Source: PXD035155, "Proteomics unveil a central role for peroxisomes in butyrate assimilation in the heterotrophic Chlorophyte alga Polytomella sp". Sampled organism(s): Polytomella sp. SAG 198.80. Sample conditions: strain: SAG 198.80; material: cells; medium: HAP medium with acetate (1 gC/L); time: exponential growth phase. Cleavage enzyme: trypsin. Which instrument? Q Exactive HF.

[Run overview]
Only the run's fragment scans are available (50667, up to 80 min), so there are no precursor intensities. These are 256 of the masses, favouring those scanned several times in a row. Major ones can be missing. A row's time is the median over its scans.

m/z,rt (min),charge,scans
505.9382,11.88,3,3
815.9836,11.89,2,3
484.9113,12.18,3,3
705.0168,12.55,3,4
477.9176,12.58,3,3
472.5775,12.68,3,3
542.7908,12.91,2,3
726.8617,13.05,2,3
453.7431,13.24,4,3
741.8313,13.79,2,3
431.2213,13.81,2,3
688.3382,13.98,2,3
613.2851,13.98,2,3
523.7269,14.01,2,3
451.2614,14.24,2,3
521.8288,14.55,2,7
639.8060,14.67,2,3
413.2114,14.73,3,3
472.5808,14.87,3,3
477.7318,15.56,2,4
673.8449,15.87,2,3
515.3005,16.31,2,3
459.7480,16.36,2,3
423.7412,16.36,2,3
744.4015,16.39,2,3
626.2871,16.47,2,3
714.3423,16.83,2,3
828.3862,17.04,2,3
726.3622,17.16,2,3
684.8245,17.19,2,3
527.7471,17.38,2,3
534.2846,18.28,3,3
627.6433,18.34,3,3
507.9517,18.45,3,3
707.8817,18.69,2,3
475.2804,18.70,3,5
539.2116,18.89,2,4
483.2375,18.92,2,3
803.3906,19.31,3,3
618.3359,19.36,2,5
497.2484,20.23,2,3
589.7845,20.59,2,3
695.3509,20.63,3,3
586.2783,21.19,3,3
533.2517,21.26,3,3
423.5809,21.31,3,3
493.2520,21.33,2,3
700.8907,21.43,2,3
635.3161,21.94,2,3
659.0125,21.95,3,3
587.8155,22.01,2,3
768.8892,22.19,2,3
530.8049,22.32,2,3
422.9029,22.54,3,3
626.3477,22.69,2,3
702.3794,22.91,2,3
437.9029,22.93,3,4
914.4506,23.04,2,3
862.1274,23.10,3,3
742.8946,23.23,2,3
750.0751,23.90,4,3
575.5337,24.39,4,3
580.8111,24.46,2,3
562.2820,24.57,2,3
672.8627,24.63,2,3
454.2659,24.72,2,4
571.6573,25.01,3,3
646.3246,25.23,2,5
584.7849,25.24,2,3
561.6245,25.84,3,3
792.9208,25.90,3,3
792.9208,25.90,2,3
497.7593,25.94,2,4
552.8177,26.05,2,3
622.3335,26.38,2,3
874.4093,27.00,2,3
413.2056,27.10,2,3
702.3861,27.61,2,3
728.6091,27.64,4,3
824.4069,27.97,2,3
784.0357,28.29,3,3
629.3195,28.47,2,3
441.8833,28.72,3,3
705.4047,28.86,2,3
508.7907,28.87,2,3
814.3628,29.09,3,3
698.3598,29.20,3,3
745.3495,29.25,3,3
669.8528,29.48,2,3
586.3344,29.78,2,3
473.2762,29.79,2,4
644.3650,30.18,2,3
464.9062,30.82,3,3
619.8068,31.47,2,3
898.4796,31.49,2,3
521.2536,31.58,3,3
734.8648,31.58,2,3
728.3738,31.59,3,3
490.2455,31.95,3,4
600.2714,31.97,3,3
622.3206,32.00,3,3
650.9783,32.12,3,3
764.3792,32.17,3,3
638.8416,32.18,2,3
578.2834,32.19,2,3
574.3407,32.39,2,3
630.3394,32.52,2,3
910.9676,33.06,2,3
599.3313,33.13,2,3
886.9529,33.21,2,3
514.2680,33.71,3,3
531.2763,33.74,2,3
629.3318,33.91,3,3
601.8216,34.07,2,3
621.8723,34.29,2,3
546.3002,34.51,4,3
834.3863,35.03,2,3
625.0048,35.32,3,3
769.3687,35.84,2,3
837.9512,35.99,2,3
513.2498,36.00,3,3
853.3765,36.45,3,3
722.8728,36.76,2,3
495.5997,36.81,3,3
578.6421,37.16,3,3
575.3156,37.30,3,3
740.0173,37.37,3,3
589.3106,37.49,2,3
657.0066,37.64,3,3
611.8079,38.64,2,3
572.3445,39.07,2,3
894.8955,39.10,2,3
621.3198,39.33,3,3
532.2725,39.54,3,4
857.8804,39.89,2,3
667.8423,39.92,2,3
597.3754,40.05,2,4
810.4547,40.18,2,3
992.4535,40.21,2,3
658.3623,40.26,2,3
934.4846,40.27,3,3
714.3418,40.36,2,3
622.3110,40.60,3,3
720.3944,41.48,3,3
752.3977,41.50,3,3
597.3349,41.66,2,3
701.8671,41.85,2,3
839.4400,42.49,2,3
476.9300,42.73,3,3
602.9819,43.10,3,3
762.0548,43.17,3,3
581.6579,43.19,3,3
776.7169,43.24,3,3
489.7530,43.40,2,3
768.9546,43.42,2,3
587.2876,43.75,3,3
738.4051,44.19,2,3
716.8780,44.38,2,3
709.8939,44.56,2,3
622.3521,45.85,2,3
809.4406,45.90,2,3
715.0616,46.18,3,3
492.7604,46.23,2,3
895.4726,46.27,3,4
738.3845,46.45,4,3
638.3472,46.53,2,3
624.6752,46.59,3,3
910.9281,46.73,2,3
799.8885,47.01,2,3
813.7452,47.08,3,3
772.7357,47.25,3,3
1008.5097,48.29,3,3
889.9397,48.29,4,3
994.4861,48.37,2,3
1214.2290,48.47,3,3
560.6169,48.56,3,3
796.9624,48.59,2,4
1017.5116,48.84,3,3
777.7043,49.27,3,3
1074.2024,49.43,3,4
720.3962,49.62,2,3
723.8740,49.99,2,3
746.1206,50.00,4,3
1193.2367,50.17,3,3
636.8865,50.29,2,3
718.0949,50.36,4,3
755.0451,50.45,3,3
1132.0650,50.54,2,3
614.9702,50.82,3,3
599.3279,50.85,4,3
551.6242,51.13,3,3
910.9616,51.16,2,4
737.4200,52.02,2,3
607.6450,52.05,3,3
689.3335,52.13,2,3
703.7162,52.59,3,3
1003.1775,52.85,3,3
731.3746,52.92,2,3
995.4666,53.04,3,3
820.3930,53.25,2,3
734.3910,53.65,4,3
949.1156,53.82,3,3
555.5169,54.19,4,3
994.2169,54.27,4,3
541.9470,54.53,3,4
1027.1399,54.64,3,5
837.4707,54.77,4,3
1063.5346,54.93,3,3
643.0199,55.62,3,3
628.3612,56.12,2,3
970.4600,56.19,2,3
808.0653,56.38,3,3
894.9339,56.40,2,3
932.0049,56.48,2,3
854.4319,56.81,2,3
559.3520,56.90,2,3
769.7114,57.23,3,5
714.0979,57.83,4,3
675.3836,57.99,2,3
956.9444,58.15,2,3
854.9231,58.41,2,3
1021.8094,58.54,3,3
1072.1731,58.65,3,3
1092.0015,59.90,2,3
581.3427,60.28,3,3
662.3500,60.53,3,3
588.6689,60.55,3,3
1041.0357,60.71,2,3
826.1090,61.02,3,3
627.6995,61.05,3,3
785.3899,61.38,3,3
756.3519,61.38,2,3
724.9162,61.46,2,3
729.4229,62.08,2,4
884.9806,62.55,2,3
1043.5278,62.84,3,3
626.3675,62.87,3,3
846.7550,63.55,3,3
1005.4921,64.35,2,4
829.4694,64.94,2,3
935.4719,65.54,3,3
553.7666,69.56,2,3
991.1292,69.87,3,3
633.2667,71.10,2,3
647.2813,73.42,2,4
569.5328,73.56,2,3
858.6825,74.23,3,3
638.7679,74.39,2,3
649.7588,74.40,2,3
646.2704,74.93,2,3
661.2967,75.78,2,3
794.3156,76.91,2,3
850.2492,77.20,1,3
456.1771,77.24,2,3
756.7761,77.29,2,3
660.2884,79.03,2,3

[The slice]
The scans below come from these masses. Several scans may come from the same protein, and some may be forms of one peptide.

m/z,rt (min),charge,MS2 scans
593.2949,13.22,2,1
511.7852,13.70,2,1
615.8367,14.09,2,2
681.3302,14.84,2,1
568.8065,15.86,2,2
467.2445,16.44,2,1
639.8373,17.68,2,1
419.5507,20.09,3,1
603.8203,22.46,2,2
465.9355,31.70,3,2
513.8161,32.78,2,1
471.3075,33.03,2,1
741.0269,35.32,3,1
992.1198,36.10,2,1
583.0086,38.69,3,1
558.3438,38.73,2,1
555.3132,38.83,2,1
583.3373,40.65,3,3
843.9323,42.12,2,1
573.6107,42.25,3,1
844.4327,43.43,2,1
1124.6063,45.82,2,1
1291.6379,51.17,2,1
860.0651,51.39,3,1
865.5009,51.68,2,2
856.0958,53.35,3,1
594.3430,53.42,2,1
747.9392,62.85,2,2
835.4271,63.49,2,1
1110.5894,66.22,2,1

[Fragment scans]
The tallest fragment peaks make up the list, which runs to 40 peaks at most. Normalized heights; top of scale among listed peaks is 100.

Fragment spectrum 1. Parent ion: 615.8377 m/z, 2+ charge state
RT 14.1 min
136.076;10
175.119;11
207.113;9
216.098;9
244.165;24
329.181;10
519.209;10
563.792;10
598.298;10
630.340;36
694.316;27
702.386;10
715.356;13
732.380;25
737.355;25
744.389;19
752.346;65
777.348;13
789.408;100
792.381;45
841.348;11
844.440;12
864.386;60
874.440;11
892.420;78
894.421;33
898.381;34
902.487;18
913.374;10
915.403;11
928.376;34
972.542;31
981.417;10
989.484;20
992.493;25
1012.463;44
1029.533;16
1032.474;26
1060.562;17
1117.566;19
Peak assignments: 702.386 y6, 789.408 y7 +S, 902.487 y8 +I, 1060.562 y10 +SA, 1117.566 y11 +G, 329.181 b4, 715.356 b8
Interpretation: IGSAISADQIQK, probability 0.99
Protein: 4-hydroxyphenylpyruvate dioxygenase (PPAR00522_LOCUS5998, A0A7S0UWB0, Polytomella parva)

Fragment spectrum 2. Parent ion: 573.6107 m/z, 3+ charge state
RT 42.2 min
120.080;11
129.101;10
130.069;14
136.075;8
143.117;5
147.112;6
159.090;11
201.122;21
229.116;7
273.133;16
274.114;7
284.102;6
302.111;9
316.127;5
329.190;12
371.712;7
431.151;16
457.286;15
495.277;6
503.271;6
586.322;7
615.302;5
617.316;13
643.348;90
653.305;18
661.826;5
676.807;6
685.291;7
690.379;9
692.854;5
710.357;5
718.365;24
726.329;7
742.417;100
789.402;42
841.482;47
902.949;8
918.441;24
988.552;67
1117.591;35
Peak assignments: 329.190 y3 +PGR, 457.286 y4 +K, 586.322 y5 +E, 643.348 y6 +G, 742.417 y7 +V, 371.712 y7++, 841.482 y8 +V, 988.552 y9 +F, 1117.591 y10 +E, 284.102 b2-NH3, 273.133 a2, 302.111 WD internal, 316.127 WE internal, 431.151 DWE internal, 120.080 F immonium, 159.090 W immonium
Interpretation: NWDWEFVVGEKPGR, probability 0.99
Protein: Uncharacterized protein (PPAR00522_LOCUS1627, A0A7S0YA53, Polytomella parva)

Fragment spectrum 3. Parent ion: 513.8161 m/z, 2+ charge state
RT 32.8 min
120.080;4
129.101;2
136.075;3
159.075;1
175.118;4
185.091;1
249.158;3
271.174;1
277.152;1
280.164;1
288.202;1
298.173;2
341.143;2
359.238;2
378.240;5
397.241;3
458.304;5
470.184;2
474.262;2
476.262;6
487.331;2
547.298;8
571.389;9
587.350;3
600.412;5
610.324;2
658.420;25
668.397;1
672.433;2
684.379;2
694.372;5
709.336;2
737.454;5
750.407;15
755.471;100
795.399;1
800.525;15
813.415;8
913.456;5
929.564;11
Peak assignments: 175.118 y1 +R, 288.202 y2 +L, 359.238 y3 +A, 571.389 y5 +VL, 672.433 y6 +T, 668.397 b6, 271.174 y2-NH3
Interpretation: [+42.0106]-SKPTVLALR, probability 0.90
Protein: Uncharacterized protein (PPAR00522_LOCUS21347, A0A7S0VJR0, Polytomella parva)

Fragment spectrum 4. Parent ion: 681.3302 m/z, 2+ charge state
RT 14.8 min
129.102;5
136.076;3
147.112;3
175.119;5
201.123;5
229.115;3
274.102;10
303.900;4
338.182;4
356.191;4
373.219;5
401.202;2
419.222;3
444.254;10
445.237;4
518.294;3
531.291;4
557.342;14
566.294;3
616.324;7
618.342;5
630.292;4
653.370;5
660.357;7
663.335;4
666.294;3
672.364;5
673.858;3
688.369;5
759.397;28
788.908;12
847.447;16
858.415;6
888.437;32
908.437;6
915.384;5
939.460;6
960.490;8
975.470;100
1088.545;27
Peak assignments: 175.119 y1 +R, 373.219 y3 +PT, 444.254 y4 +A, 557.342 y5 +I, 672.364 y6 +D, 759.397 y7 +S, 888.437 y8 +E, 975.470 y9 +S, 1088.545 y10 +L, 274.102 b3 +SGE, 356.191 y3-NH3, 201.123 LS internal
Interpretation: SGELSESDIAPTR, probability 0.99
Protein: NADP-dependent oxidoreductase domain-containing protein (PPAR00522_LOCUS8257, A0A7S0UY34, Polytomella parva)

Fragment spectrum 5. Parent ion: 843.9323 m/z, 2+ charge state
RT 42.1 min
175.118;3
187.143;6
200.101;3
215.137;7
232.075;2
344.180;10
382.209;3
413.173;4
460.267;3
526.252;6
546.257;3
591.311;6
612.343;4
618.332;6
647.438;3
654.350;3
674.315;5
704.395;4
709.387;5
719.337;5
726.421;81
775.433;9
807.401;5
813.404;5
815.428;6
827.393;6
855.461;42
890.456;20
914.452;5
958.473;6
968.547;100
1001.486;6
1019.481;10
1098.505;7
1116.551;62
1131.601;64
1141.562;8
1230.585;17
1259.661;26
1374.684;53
Peak assignments: 175.118 y1 +R, 726.421 y7, 855.461 y8 +E, 968.547 y9 +L, 1131.601 y10 +Y, 1259.661 y11 +Q, 1374.684 y12 +D, 200.101 b3 +AAG, 719.337 b7, 612.343 y6-NH3, 709.387 y7-NH3
Interpretation: AAGLDQYLEPNGLGLR, probability 0.90
Protein: Glutaredoxin-dependent peroxiredoxin (PPAR00522_LOCUS7270, A0A7S0YDU1, Polytomella parva)

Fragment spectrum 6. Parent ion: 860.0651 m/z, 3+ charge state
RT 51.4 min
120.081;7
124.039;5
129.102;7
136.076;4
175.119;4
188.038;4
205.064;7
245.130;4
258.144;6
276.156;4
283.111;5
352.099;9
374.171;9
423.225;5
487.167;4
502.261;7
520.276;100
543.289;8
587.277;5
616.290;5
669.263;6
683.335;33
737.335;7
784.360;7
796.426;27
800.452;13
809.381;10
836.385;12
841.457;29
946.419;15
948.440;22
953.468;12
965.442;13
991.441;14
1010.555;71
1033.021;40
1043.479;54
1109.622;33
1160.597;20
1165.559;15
Peak assignments: 276.156 y2 +EK, 423.225 y3 +F, 520.276 y4 +P, 683.335 y5 +Y, 796.426 y6 +L, 1010.555 y8 +TI, 1109.622 y9 +V, 205.064 b2 +GM[+15.9949], 352.099 b3 +M[+15.9949], 948.440 b17++, 129.102 y1-H2O, 258.144 y2-H2O, 502.261 y4-H2O, 245.130 PF internal, 374.171 PFE internal, 120.081 F immonium, 136.076 Y immonium
Interpretation: GM[+15.9949]M[+15.9949]YSASGFFDDKVTILYPFEK, probability 0.90
Protein: 4Fe-4S ferredoxin-type domain-containing protein (PPAR00522_LOCUS357, A0A7S0UQ60, Polytomella parva)

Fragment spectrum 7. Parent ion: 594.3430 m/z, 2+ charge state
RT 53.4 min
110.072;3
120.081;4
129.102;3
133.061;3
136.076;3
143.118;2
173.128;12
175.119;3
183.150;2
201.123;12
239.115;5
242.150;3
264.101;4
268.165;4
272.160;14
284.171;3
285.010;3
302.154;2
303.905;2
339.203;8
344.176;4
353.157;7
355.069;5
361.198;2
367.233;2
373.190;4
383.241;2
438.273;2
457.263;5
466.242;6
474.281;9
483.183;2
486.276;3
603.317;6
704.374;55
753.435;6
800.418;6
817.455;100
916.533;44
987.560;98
Peak assignments: 175.119 y1 +R, 361.198 y2 +W, 474.281 y3 +L, 704.374 y5 +TE, 817.455 y6 +L, 987.560 y8 +AV, 201.123 b2 +SL, 272.160 b3 +A, 173.128 a2, 457.263 LTEL internal
Interpretation: SLAVLTELWR, probability 0.99
Protein: Protein SDA1 (PPAR00522_LOCUS18754, A0A7S0VDK8, Polytomella parva)

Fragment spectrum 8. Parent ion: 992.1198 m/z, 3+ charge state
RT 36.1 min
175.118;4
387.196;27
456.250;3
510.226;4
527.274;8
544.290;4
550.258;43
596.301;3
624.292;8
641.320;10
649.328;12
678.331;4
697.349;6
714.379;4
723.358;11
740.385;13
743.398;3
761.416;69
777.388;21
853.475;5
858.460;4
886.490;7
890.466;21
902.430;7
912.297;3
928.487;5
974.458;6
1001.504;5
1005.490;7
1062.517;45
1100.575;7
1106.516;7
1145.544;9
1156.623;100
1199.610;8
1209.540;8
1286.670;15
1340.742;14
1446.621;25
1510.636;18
Peak assignments: no ion series assigned
Interpretation: no confident match
Some peaks fit a peptide that may have been co-isolated: VIENANVIM[+15.9949]ATYQDDAM[+15.9949]GDIQVYPDR, 3+, precursor 991.79. Ions: 175.118 y1, 387.196 y3, 550.258 y4, 649.328 y5, 777.388 y6, 853.475 b8, 1062.517 y9

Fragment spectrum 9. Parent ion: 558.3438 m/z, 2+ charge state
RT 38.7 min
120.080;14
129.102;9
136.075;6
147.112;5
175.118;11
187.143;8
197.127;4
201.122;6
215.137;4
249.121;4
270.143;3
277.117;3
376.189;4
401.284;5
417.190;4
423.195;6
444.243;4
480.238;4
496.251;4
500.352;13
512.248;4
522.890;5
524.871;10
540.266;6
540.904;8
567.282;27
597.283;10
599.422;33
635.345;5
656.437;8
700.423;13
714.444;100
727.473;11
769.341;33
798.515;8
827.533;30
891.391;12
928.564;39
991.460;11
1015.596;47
Peak assignments: 175.118 y1 +R, 401.284 y3 +LL, 500.352 y4 +V, 599.422 y5 +V, 714.444 y6 +D, 827.533 y7 +I, 928.564 y8 +T, 1015.596 y9 +S, 270.143 b3-H2O, 187.143 TI-CO internal, 197.127 TI-H2O internal, 215.137 TI internal
Interpretation: VSTIDVVLLR isolated at M+1, probability 0.99
Protein: NADP-dependent oxidoreductase domain-containing protein (PPAR00522_LOCUS8257, A0A7S0UY34, Polytomella parva)

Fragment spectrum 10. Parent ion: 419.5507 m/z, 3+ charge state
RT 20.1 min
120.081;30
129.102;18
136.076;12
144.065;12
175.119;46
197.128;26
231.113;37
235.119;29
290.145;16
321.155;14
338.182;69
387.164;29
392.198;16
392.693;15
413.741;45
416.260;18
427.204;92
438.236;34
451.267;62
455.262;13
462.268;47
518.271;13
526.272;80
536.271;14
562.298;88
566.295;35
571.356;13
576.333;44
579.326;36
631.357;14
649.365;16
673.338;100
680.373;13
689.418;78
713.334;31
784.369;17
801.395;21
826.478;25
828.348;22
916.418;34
Peak assignments: 175.119 y1 +R, 290.145 y2 +D, 427.204 y3 +H, 526.272 y4 +V, 673.338 y5 +F, 801.395 y6 +Q, 916.418 y7 +D, 784.369 y6-NH3, 392.198 y6-H2O++, 392.693 y6-NH3++, 438.236 b4-H2O, 566.295 b5-H2O, 120.081 F immonium
Interpretation: QLVDQFVHDR, probability 0.99
Protein: Protein SDA1 (PPAR00522_LOCUS18754, A0A7S0VDK8, Polytomella parva)

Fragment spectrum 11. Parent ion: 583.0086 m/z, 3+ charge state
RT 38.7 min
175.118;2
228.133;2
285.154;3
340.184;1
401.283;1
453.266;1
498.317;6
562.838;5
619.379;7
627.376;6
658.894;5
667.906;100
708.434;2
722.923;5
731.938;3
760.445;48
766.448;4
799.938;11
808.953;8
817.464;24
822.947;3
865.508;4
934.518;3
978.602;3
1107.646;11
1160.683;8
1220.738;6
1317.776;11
Peak assignments: 175.118 y1 +R, 401.283 y3 +LL, 627.376 y5 +PE, 498.317 y8++ +LVR, 562.838 y9++ +E, 619.379 y10++ +L, 667.906 y11++ +P, 731.938 y12++ +Q, 760.445 y13++ +G, 817.464 y14++ +N, 228.133 b2 +LN, 285.154 b3 +G, 766.448 y6-NH3, 978.602 y8-NH3, 1107.646 y9-NH3, 1317.776 y11-NH3, 722.923 y12-H2O++, 808.953 y14-NH3++, 340.184 PLE internal, 453.266 PLEL internal, 708.434 PLELVR internal
Interpretation: LNGQPLELVRPELLR, probability 0.99
Protein: Small ribosomal subunit protein uS9c (PPAR00522_LOCUS15566, A0A6U0XC29, Polytomella parva)

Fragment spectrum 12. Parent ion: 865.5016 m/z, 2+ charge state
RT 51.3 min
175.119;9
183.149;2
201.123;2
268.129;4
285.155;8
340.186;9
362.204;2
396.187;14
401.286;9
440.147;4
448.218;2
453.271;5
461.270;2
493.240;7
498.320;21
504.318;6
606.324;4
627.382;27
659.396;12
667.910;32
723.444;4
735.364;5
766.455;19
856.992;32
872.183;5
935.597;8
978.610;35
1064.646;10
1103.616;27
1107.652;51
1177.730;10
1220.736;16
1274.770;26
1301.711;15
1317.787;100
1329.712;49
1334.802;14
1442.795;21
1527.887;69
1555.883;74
Peak assignments: 175.119 y1 +R, 401.286 y3 +LL, 627.382 y5 +PE, 498.320 y8++ +LVR, 1334.802 y11 +PLE, 667.910 y11++, 285.155 b3 +LNG, 396.187 b4 +Q[-17.0265], 493.240 b5 +P, 606.324 b6 +L, 735.364 b7 +E, 1103.616 b10 +LVR, 1329.712 b12 +PE, 1442.795 b13 +L, 1555.883 b14 +L, 766.455 y6-NH3, 978.610 y8-NH3, 1107.652 y9-NH3, 1220.736 y10-NH3, 1317.787 y11-NH3, 659.396 y11-NH3++, 268.129 b3-NH3, 1301.711 a12, 1527.887 a14, 856.992 parent-NH3++, 340.186 PLE internal, 453.271 PLEL internal
Interpretation: LNGQ[-17.0265]PLELVRPELLR, probability 0.35; or LN[-17.0265]GQPLELVRPELLR, probability 0.35
Protein: Small ribosomal subunit protein uS9c (PPAR00522_LOCUS15566, A0A6U0XC29, Polytomella parva), if the peptide is right

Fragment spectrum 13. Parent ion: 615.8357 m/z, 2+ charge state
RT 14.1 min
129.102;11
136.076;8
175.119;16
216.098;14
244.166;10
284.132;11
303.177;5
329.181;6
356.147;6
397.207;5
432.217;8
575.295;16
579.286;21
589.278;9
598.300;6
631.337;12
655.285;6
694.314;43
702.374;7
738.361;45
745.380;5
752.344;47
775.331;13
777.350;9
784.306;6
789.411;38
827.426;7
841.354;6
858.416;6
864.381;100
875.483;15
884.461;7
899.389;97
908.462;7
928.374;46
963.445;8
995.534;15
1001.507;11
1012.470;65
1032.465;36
The same precursor as scan 1 and at about the same time. Shared peaks include scan 1's b4, y6 and y7.
Peak assignments: 631.337 y5, 702.374 y6 +A, 789.411 y7 +S, 329.181 b4, 129.102 y1-H2O
Interpretation: IGSAISADQIQK, probability 0.90
Protein: 4-hydroxyphenylpyruvate dioxygenase (PPAR00522_LOCUS5998, A0A7S0UWB0, Polytomella parva)

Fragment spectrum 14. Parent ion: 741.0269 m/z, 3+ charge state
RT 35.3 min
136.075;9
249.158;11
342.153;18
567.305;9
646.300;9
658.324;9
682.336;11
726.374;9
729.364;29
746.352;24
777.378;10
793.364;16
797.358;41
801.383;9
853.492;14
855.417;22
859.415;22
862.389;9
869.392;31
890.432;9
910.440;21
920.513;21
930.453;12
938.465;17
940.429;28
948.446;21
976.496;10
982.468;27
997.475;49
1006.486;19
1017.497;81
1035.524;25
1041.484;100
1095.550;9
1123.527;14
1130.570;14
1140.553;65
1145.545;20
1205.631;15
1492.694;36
Peak assignments: 567.305 y5, 682.336 y6 +D, 797.358 y7 +D, 910.440 y8 +L, 997.475 y9 +S, 1492.694 y14, 658.324 b5, 729.364 b6 +A, 1095.550 b10, 890.432 y17-H2O++, 1006.486 b9-H2O, 869.392 b16-H2O++, 249.158 a2, 136.075 Y immonium
Interpretation: IYFPHAPPTAESLDDTATFK, probability 0.90
Protein: Uncharacterized protein (PPAR00522_LOCUS1627, A0A7S0YA53, Polytomella parva)

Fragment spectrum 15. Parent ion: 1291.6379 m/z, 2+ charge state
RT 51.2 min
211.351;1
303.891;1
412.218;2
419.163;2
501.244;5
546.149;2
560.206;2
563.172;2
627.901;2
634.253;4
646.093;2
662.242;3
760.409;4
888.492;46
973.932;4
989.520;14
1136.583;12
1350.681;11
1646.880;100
Peak assignments: 888.492 y7, 1646.880 y14, 563.172 b5, 662.242 b6 +V, 546.149 b5-NH3, 634.253 a6, 412.218 PTVN internal, 501.244 PFQQ internal
Interpretation: DQM[+15.9949]DGVSSVPTVNVFTPFQQIQK isolated at M+1, probability 0.60
Protein: Translocon-associated protein subunit alpha (PPAR00522_LOCUS13544, A0A7S0V245, Polytomella parva), if the peptide is right

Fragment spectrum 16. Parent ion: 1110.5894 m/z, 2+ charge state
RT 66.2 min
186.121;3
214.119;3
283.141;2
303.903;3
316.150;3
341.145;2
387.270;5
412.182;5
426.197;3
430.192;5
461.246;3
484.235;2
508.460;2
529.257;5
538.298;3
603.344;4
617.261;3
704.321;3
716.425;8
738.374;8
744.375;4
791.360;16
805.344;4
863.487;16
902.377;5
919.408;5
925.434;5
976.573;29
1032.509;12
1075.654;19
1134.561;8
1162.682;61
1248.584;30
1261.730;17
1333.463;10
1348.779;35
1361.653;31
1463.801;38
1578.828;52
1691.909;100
Peak assignments: 387.270 y3 +IVR, 603.344 y5 +TD, 716.425 y6 +L, 863.487 y7 +F, 976.573 y8 +L, 1075.654 y9 +V, 1162.682 y10 +S, 1261.730 y11 +V, 1348.779 y12 +S, 1463.801 y13 +D, 1578.828 y14 +D, 1691.909 y15 +L, 214.119 b2 +NV, 430.192 b4 +SE, 529.257 b5 +V, 283.141 b3-H2O, 412.182 b4-H2O, 186.121 a2, 316.150 VSE internal
Interpretation: NVSEVLDDSVSVLFLTDIVR, probability 0.99
Protein: 4Fe-4S ferredoxin-type domain-containing protein (PPAR00522_LOCUS357, A0A7S0UQ60, Polytomella parva)

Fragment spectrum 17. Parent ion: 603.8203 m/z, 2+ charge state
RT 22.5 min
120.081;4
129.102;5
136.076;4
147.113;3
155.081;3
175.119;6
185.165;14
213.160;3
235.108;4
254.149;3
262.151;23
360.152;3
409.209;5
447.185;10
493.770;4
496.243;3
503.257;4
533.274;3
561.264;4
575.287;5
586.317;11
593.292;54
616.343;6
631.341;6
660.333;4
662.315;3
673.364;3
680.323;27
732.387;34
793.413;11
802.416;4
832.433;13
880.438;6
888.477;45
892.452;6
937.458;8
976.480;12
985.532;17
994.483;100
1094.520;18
Peak assignments: 147.113 y1 +K, 409.209 y3 +FD, 496.243 y4 +S, 593.292 y5 +P, 680.323 y6 +S, 793.413 y7 +L, 880.438 y8 +S, 937.458 y9 +G, 994.483 y10 +G, 213.160 b2 +LV, 129.102 y1-H2O, 575.287 y5-H2O, 662.315 y6-H2O, 976.480 y10-H2O, 185.165 a2, 235.108 SF internal, 447.185 PSFD internal, 120.081 F immonium
Interpretation: LVGGSLSPSFDK, probability 0.99
Protein: Translocon-associated protein subunit alpha (PPAR00522_LOCUS13544, A0A7S0V245, Polytomella parva)
Probable second peptide in the scan: MSPGVTVDELR, 2+, precursor 602.31. Ions: 175.119 y1, 631.341 y5, 732.387 y6, 888.477 y8, 985.532 y9

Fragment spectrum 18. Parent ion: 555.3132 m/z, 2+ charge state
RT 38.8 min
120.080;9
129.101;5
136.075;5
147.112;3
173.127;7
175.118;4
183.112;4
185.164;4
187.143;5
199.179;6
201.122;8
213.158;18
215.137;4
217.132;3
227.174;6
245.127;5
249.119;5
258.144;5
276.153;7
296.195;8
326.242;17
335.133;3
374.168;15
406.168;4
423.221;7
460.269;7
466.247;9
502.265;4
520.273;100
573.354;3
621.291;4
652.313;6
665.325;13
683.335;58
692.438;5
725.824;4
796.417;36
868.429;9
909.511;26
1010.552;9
Compared with scan 6, the neutral mass is about 1468.56 Da lighter. Shared peaks include that scan's y2, y3, y4, y5, y6 and y8.
Peak assignments: 147.112 y1 +K, 276.153 y2 +E, 423.221 y3 +F, 520.273 y4 +P, 683.335 y5 +Y, 796.417 y6 +L, 1010.552 y8 +TI, 201.122 b2 +VT, 129.101 y1-H2O, 258.144 y2-H2O, 502.265 y4-H2O, 665.325 y5-H2O, 183.112 b2-H2O, 296.195 b3-H2O, 173.127 a2, 187.143 TI-CO internal, 199.179 IL-CO internal, 215.137 TI internal, 217.132 PF-CO internal, 227.174 IL internal, 245.127 PF internal, 374.168 PFE internal, 120.080 F immonium, 136.075 Y immonium
Interpretation: VTILYPFEK, probability 0.99
Protein: 4Fe-4S ferredoxin-type domain-containing protein (PPAR00522_LOCUS357, A0A7S0UQ60, Polytomella parva)

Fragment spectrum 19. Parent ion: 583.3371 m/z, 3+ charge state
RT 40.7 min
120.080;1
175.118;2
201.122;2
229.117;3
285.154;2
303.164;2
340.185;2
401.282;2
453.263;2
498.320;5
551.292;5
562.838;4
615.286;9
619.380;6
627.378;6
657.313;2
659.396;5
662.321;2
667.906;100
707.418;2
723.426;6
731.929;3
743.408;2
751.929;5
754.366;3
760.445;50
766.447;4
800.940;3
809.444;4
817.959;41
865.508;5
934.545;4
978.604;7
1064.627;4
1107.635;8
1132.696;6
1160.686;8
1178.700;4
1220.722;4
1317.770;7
Compared with scan 11, this peptide measures about 0.99 Da heavier. Recurring here: scan 11's y3, y5, y8++, y9++, y10++, y11++, y12++ and y13++. Shifted by that mass, divided by the ion's charge: scan 11's b2 to 229.117, y14++ to 817.959.
Peak assignments: 175.118 y1 +R, 401.282 y3 +LL, 627.378 y5 +PE, 498.320 y8++ +LVR, 562.838 y9++ +E, 619.380 y10++ +L, 667.906 y11++ +P, 731.929 y12++ +Q, 760.445 y13++ +G, 817.959 y14++ +N[+0.9840], 229.117 b2 +LN[+0.9840], 766.447 y6-NH3, 978.604 y8-NH3, 1107.635 y9-NH3, 1220.722 y10-NH3, 1317.770 y11-NH3, 659.396 y11-NH3++, 723.426 y12-NH3++, 751.929 y13-NH3++, 809.444 y14-NH3++, 201.122 a2, 340.185 PLE internal
Interpretation: LN[+0.9840]GQPLELVRPELLR, probability 0.99
Protein: Small ribosomal subunit protein uS9c (PPAR00522_LOCUS15566, A0A6U0XC29, Polytomella parva)

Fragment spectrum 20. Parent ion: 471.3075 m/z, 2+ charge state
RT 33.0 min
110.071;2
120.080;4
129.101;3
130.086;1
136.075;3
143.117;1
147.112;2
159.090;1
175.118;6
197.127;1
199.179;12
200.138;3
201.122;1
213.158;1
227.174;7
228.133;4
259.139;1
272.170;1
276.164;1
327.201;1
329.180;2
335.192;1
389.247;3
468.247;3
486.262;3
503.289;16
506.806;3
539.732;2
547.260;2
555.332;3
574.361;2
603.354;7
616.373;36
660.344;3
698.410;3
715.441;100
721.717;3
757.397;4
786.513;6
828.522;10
Peak assignments: 175.118 y1 +R, 276.164 y2 +T, 389.247 y3 +L, 503.289 y4 +N, 616.373 y5 +I, 715.441 y6 +V, 828.522 y7 +I, 227.174 b2 +LI, 259.139 y2-NH3, 486.262 y4-NH3, 698.410 y6-NH3, 199.179 a2, 200.138 IN-CO internal, 213.158 IV internal, 228.133 IN internal, 327.201 VIN internal, 329.180 NLT internal
Interpretation: LIVINLTR, probability 0.99
Protein: RRM domain-containing protein (PPAR00522_LOCUS10828, A0A7S0V191, Polytomella parva)

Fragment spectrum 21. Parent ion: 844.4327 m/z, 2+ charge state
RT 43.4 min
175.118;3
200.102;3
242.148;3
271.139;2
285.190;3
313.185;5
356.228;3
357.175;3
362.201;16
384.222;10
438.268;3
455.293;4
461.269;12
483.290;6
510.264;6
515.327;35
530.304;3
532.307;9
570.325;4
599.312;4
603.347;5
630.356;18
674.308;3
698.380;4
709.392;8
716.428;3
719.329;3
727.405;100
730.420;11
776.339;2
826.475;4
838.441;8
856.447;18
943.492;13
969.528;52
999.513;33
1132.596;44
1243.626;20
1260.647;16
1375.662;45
Against scan 5, this peptide measures about 1.00 Da heavier. Recurring here: that scan's b3, b7 and y1. Shifted by that mass: scan 5's y7 to 727.405, y8 to 856.447, y9 to 969.528, y10 to 1132.596, y11 to 1260.647.
Peak assignments: 175.118 y1 +R, 515.327 y5, 630.356 y6 +N[+0.9840], 727.405 y7 +P, 856.447 y8 +E, 969.528 y9 +L, 1132.596 y10 +Y, 1260.647 y11 +Q, 1375.662 y12 +D, 200.102 b3 +AAG, 313.185 b4 +L, 719.329 b7 +DQY, 838.441 y8-H2O, 1243.626 y11-NH3, 285.190 a4, 242.148 AGL internal, 357.175 LDQ internal
Interpretation: AAGLDQYLEPN[+0.9840]GLGLR, probability 0.99
Protein: Glutaredoxin-dependent peroxiredoxin (PPAR00522_LOCUS7270, A0A7S0YDU1, Polytomella parva)

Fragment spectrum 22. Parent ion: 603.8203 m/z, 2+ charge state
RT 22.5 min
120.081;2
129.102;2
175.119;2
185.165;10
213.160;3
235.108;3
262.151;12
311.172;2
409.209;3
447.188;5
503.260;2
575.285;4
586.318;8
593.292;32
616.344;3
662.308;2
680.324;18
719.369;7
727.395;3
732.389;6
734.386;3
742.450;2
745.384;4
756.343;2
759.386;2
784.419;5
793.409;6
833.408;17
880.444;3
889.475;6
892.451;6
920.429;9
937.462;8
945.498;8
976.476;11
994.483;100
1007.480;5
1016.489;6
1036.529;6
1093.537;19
The same precursor as scan 17 and at about the same time. The peaks in common include scan 17's b2, y3, y5, y6, y7, y8, y9 and y10.
Peak assignments: 409.209 y3 +FDK, 593.292 y5 +PS, 680.324 y6 +S, 793.409 y7 +L, 880.444 y8 +S, 937.462 y9 +G, 994.483 y10 +G, 213.160 b2 +LV, 945.498 b10, 129.102 y1-H2O, 575.285 y5-H2O, 662.308 y6-H2O, 920.429 y9-NH3, 976.476 y10-H2O, 185.165 a2, 235.108 SF internal, 447.188 PSFD internal, 120.081 F immonium
Interpretation: LVGGSLSPSFDK, probability 0.99
Protein: Translocon-associated protein subunit alpha (PPAR00522_LOCUS13544, A0A7S0V245, Polytomella parva)

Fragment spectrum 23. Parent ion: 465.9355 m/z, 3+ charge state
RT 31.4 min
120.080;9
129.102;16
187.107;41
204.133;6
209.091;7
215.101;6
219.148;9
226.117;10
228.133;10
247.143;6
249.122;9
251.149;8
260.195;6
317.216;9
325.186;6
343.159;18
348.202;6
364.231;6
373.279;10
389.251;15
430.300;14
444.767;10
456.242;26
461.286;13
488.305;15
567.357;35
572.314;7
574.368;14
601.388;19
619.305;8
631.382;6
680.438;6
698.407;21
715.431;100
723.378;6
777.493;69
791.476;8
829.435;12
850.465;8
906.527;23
Peak assignments: 204.133 y2 +GK, 317.216 y3 +L, 430.300 y4 +L, 567.357 y5 +H, 680.438 y6 +I, 777.493 y7 +P, 389.251 y7++, 906.527 y8 +E, 619.305 b5, 829.435 b7 +PI, 129.102 y1-H2O, 187.107 y2-NH3, 444.767 y8-H2O++, 226.117 b2-H2O, 325.186 b3-H2O, 219.148 VF-CO internal, 247.143 VF internal, 251.149 IH internal, 348.202 PIH internal, 364.231 IHL internal, 461.286 PIHL internal, 574.368 PIHLL internal, 120.080 F immonium
Interpretation: DKVFEPIHLLGK, probability 0.99
Protein: Small ribosomal subunit protein uS9c (PPAR00522_LOCUS15566, A0A6U0XC29, Polytomella parva)

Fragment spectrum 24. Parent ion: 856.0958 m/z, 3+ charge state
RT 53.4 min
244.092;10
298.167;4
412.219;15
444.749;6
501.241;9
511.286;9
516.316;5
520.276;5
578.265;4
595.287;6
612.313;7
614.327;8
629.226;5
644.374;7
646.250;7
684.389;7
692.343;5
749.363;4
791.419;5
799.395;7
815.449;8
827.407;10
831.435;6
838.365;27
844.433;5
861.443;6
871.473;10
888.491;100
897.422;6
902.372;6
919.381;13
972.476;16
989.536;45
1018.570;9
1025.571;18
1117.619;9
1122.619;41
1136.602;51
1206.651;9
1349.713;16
Peak assignments: 516.316 y4, 644.374 y5 +Q, 888.491 y7 +PF, 444.749 y7++, 989.536 y8 +T, 1136.602 y9 +F, 1349.713 y11 +NV, 244.092 b2 +DQ, 646.250 b6, 919.381 b9 +SSV, 871.473 y7-NH3, 629.226 b6-NH3, 412.219 PTVN internal, 501.241 PFQQ internal, 511.286 PTVNV internal, 614.327 PFQQI internal
Interpretation: DQMDGVSSVPTVNVFTPFQQIQK isolated at M+1, probability 0.90
Protein: Translocon-associated protein subunit alpha (PPAR00522_LOCUS13544, A0A7S0V245, Polytomella parva)

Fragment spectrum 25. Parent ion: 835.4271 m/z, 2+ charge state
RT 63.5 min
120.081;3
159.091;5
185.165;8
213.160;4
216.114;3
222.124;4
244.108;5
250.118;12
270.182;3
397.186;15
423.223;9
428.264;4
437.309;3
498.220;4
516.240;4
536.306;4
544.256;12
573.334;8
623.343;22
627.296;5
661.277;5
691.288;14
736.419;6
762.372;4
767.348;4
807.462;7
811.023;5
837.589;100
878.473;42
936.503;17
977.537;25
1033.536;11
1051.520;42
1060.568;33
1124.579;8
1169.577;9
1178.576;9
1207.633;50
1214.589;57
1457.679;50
Peak assignments: 423.223 y3 +FEK, 536.306 y4 +L, 623.343 y5 +S, 736.419 y6 +L, 807.462 y7 +A, 936.503 y8 +E, 1051.520 y9 +D, 1214.589 y10 +Y, 1457.679 y12 +GW, 213.160 b2 +VL, 270.182 b3 +G, 1033.536 y9-H2O, 185.165 a2, 120.081 F immonium, 159.091 W immonium
Interpretation: VLGWYDEALSLFEK, probability 0.99
Protein: Uncharacterized protein (PPAR00522_LOCUS4883, A0A7S0Y9X7, Polytomella parva)

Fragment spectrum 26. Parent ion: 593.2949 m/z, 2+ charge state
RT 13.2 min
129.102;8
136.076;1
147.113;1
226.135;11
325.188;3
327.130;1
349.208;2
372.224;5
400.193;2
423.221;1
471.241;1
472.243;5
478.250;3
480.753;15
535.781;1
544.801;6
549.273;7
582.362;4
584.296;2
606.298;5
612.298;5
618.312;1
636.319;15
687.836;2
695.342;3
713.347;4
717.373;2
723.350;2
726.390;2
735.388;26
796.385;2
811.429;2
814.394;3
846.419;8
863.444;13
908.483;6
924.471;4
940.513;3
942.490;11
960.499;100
Peak assignments: 147.113 y1 +K, 372.224 y3 +PQ, 582.362 y5 +PL, 811.429 y7 +ND, 908.483 y8 +P, 129.102 y1-H2O, 584.296 parent-H2O++, 136.076 Y immonium
Interpretation: YNPNDPLPQK, probability 0.90
Protein: Uncharacterized protein (PPAR00522_LOCUS1627, A0A7S0YA53, Polytomella parva)

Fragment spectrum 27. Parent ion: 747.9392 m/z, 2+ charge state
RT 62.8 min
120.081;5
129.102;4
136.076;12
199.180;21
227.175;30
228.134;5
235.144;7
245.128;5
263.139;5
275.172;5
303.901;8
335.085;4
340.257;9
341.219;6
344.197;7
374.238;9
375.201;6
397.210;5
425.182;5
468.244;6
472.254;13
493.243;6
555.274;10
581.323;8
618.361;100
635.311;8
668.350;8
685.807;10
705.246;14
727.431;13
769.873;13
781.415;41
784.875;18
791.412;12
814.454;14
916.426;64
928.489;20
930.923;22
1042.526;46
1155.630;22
Peak assignments: 275.172 y2 +QK, 374.238 y3 +V, 618.361 y5 +PF, 781.415 y6 +Y, 928.489 y7 +F, 1042.526 y8 +N, 1155.630 y9 +L, 227.175 b2 +LL, 340.257 b3 +L, 129.102 y1-H2O, 199.180 a2, 228.134 LN internal, 245.128 PF internal, 341.219 LLN internal, 344.197 PFV internal, 375.201 LNF internal, 425.182 NFY internal, 472.254 PFVQ internal, 120.081 F immonium, 136.076 Y immonium
Interpretation: LLLLNFYPFVQK, probability 0.99
Protein: Protein SDA1 (PPAR00522_LOCUS18754, A0A7S0VDK8, Polytomella parva)

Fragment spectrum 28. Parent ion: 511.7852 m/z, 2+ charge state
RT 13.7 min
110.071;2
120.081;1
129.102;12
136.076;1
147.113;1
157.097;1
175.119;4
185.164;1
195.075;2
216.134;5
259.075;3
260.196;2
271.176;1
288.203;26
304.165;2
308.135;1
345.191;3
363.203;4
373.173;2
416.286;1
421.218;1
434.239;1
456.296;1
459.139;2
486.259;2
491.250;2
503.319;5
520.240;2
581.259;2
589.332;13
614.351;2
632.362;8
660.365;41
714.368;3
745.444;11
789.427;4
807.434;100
Peak assignments: 175.119 y1 +R, 288.203 y2 +I, 589.332 y5 +SVD, 660.365 y6 +A, 807.434 y7 +F, 216.134 b2 +SK, 363.203 b3 +F, 434.239 b4 +A, 271.176 y2-NH3, 789.427 y7-H2O, 345.191 b3-H2O, 373.173 ASVD internal, 120.081 F immonium
Interpretation: SKFASVDIR, probability 0.99
Protein: Small ribosomal subunit protein uS9c (PPAR00522_LOCUS15566, A0A6U0XC29, Polytomella parva)

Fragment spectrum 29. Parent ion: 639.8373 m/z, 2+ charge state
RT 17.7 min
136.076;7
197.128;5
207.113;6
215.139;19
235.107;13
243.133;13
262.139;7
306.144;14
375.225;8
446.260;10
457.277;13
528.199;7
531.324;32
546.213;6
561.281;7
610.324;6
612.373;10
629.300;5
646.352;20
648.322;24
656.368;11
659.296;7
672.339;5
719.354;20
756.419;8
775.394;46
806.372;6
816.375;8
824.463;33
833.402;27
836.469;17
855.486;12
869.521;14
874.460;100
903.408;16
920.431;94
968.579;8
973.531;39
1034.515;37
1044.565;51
Peak assignments: 531.324 y5, 646.352 y6 +D, 775.394 y7 +E, 874.460 y8 +V, 973.531 y9 +V, 1044.565 y10 +A, 235.107 b2 +YA, 306.144 b3 +A, 457.277 y4-NH3, 207.113 a2, 136.076 Y immonium
Interpretation: YAAVVEDGVVTR, probability 0.99
Protein: Glutaredoxin-dependent peroxiredoxin (PPAR00522_LOCUS7270, A0A7S0YDU1, Polytomella parva)

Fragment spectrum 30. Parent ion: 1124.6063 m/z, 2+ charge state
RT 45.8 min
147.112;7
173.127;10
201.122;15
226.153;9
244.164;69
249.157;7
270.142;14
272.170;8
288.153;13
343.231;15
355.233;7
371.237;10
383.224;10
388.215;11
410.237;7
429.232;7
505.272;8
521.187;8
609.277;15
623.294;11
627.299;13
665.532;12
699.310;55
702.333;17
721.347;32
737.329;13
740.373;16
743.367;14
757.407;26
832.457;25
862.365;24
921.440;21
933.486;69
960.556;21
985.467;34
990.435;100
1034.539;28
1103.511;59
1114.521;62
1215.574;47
Peak assignments: no ion series assigned
Interpretation: unidentified

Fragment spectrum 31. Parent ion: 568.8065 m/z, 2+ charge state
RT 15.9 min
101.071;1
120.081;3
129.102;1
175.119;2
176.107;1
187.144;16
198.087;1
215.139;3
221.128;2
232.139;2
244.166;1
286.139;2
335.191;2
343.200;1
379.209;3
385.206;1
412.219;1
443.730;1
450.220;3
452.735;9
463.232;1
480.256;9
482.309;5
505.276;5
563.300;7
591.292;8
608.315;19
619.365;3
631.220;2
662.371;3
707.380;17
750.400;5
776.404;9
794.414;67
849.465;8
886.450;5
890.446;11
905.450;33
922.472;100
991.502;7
Peak assignments: 175.119 y1 +R, 232.139 y2 +G, 379.209 y3 +F, 480.256 y4 +T, 608.315 y5 +Q, 707.380 y6 +V, 794.414 y7 +S, 922.472 y8 +Q, 215.139 b2 +TI, 343.200 b3 +Q, 463.232 y4-NH3, 591.292 y5-NH3, 776.404 y7-H2O, 905.450 y8-NH3, 452.735 y8-H2O++, 412.219 b4-H2O, 187.144 a2, 101.071 Q immonium, 120.081 F immonium
Interpretation: TIQSVQTFGR, probability 0.99
Protein: Small ribosomal subunit protein uS9c (PPAR00522_LOCUS15566, A0A6U0XC29, Polytomella parva)

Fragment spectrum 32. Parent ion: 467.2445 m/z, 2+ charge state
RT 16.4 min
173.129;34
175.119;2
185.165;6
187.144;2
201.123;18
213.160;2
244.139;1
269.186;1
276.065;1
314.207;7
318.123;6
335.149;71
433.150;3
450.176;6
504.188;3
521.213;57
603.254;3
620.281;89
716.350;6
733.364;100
Peak assignments: 175.119 y1 +R, 335.149 y2 +C[+57.0215], 450.176 y3 +D, 521.213 y4 +A, 620.281 y5 +V, 733.364 y6 +L, 201.123 b2 +SL, 314.207 b3 +L, 318.123 y2-NH3, 433.150 y3-NH3, 504.188 y4-NH3, 603.254 y5-NH3, 173.129 a2, 185.165 LV-CO internal, 213.160 LV internal, 276.065 DC[+57.0215] internal
Interpretation: SLLVADC[+57.0215]R, probability 0.99
Protein: Small ribosomal subunit protein uS9c (PPAR00522_LOCUS15566, A0A6U0XC29, Polytomella parva)

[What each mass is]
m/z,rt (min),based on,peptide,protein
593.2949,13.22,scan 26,YNPNDPLPQK,Uncharacterized protein (A0A7S0YA53)
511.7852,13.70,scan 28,SKFASVDIR,Small ribosomal subunit protein uS9c (A0A6U0XC29)
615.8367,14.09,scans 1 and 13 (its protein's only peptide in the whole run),IGSAISADQIQK,4-hydroxyphenylpyruvate dioxygenase (A0A7S0UWB0) (rests on one peptide)
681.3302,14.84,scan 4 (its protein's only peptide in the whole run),SGELSESDIAPTR,NADP-dependent oxidoreductase domain-containing protein (A0A7S0UY34) (rests on one peptide)
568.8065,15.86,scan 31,TIQSVQTFGR,Small ribosomal subunit protein uS9c (A0A6U0XC29)
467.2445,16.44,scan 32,SLLVADC[+57.0215]R,Small ribosomal subunit protein uS9c (A0A6U0XC29)
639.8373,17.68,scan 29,YAAVVEDGVVTR,Glutaredoxin-dependent peroxiredoxin (A0A7S0YDU1)
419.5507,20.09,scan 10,QLVDQFVHDR,Protein SDA1 (A0A7S0VDK8)
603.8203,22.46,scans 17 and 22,LVGGSLSPSFDK,Translocon-associated protein subunit alpha (A0A7S0V245)
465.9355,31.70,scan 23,DKVFEPIHLLGK,Small ribosomal subunit protein uS9c (A0A6U0XC29)
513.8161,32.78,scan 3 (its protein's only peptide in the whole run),[+42.0106]-SKPTVLALR,Uncharacterized protein (A0A7S0VJR0) (rests on one peptide)
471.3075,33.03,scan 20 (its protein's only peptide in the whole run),LIVINLTR,RRM domain-containing protein (A0A7S0V191) (rests on one peptide)
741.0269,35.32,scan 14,IYFPHAPPTAESLDDTATFK,Uncharacterized protein (A0A7S0YA53)
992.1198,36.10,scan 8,unlabelled,-
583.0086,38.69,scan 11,LNGQPLELVRPELLR,Small ribosomal subunit protein uS9c (A0A6U0XC29)
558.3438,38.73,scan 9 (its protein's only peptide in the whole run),VSTIDVVLLR isolated at M+1,NADP-dependent oxidoreductase domain-containing protein (A0A7S0UY34) (rests on one peptide)
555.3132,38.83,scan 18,VTILYPFEK,4Fe-4S ferredoxin-type domain-containing protein (A0A7S0UQ60)
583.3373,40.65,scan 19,LN[+0.9840]GQPLELVRPELLR,Small ribosomal subunit protein uS9c (A0A6U0XC29)
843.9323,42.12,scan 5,AAGLDQYLEPNGLGLR,Glutaredoxin-dependent peroxiredoxin (A0A7S0YDU1)
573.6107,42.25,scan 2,NWDWEFVVGEKPGR,Uncharacterized protein (A0A7S0YA53)
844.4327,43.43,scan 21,AAGLDQYLEPN[+0.9840]GLGLR,Glutaredoxin-dependent peroxiredoxin (A0A7S0YDU1)
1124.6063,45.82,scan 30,unlabelled,-
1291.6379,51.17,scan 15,DQM[+15.9949]DGVSSVPTVNVFTPFQQIQK isolated at M+1 (uncertain),"Translocon-associated protein subunit alpha (A0A7S0V245), if the peptide is right"
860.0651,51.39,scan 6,GM[+15.9949]M[+15.9949]YSASGFFDDKVTILYPFEK,4Fe-4S ferredoxin-type domain-containing protein (A0A7S0UQ60)
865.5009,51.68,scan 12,LNGQ[-17.0265]PLELVRPELLR (only a guess),"Small ribosomal subunit protein uS9c (A0A6U0XC29), if the peptide is right"
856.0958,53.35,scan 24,DQMDGVSSVPTVNVFTPFQQIQK isolated at M+1,Translocon-associated protein subunit alpha (A0A7S0V245)
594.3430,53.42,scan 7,SLAVLTELWR,Protein SDA1 (A0A7S0VDK8)
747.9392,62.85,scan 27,LLLLNFYPFVQK,Protein SDA1 (A0A7S0VDK8)
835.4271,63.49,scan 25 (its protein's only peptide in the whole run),VLGWYDEALSLFEK,Uncharacterized protein (A0A7S0Y9X7) (rests on one peptide)
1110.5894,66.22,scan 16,NVSEVLDDSVSVLFLTDIVR,4Fe-4S ferredoxin-type domain-containing protein (A0A7S0UQ60)

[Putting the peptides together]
- Scans 2, 14 and 26: 3 peptides of Uncharacterized protein (PPAR00522_LOCUS1627, A0A7S0YA53, Polytomella parva). These scans cover residues 65-78 and 97-126 of its 199 residues.
- Scans 4 and 9: 2 peptides of NADP-dependent oxidoreductase domain-containing protein (PPAR00522_LOCUS8257, A0A7S0UY34, Polytomella parva). These scans cover residues 221-233 and 255-264 of its 619 residues.
- Scans 5, 21 and 29: 2 peptides of Glutaredoxin-dependent peroxiredoxin (PPAR00522_LOCUS7270, A0A7S0YDU1, Polytomella parva). These scans cover residues 124-139 and 143-154 of its 175 residues.
- Scans 6, 16 and 18: 3 peptides of 4Fe-4S ferredoxin-type domain-containing protein (PPAR00522_LOCUS357, A0A7S0UQ60, Polytomella parva). These scans cover residues 66-107 of its 229 residues.
- Scans 7, 10 and 27: 3 peptides of Protein SDA1 (PPAR00522_LOCUS18754, A0A7S0VDK8, Polytomella parva). These scans cover residues 46-55, 213-224 and 259-268 of its 520 residues.
- Scans 11, 19, 23, 28, 31 and 32: 5 peptides of Small ribosomal subunit protein uS9c (PPAR00522_LOCUS15566, A0A6U0XC29, Polytomella parva). These scans cover residues 7-16, 35-70 and 119-126 of its 147 residues. Scan 12 may belong here too.
- Scans 17, 22 and 24: 2 peptides of Translocon-associated protein subunit alpha (PPAR00522_LOCUS13544, A0A7S0V245, Polytomella parva). These scans cover residues 90-101 and 138-160 of its 222 residues. Scan 15 may belong here too.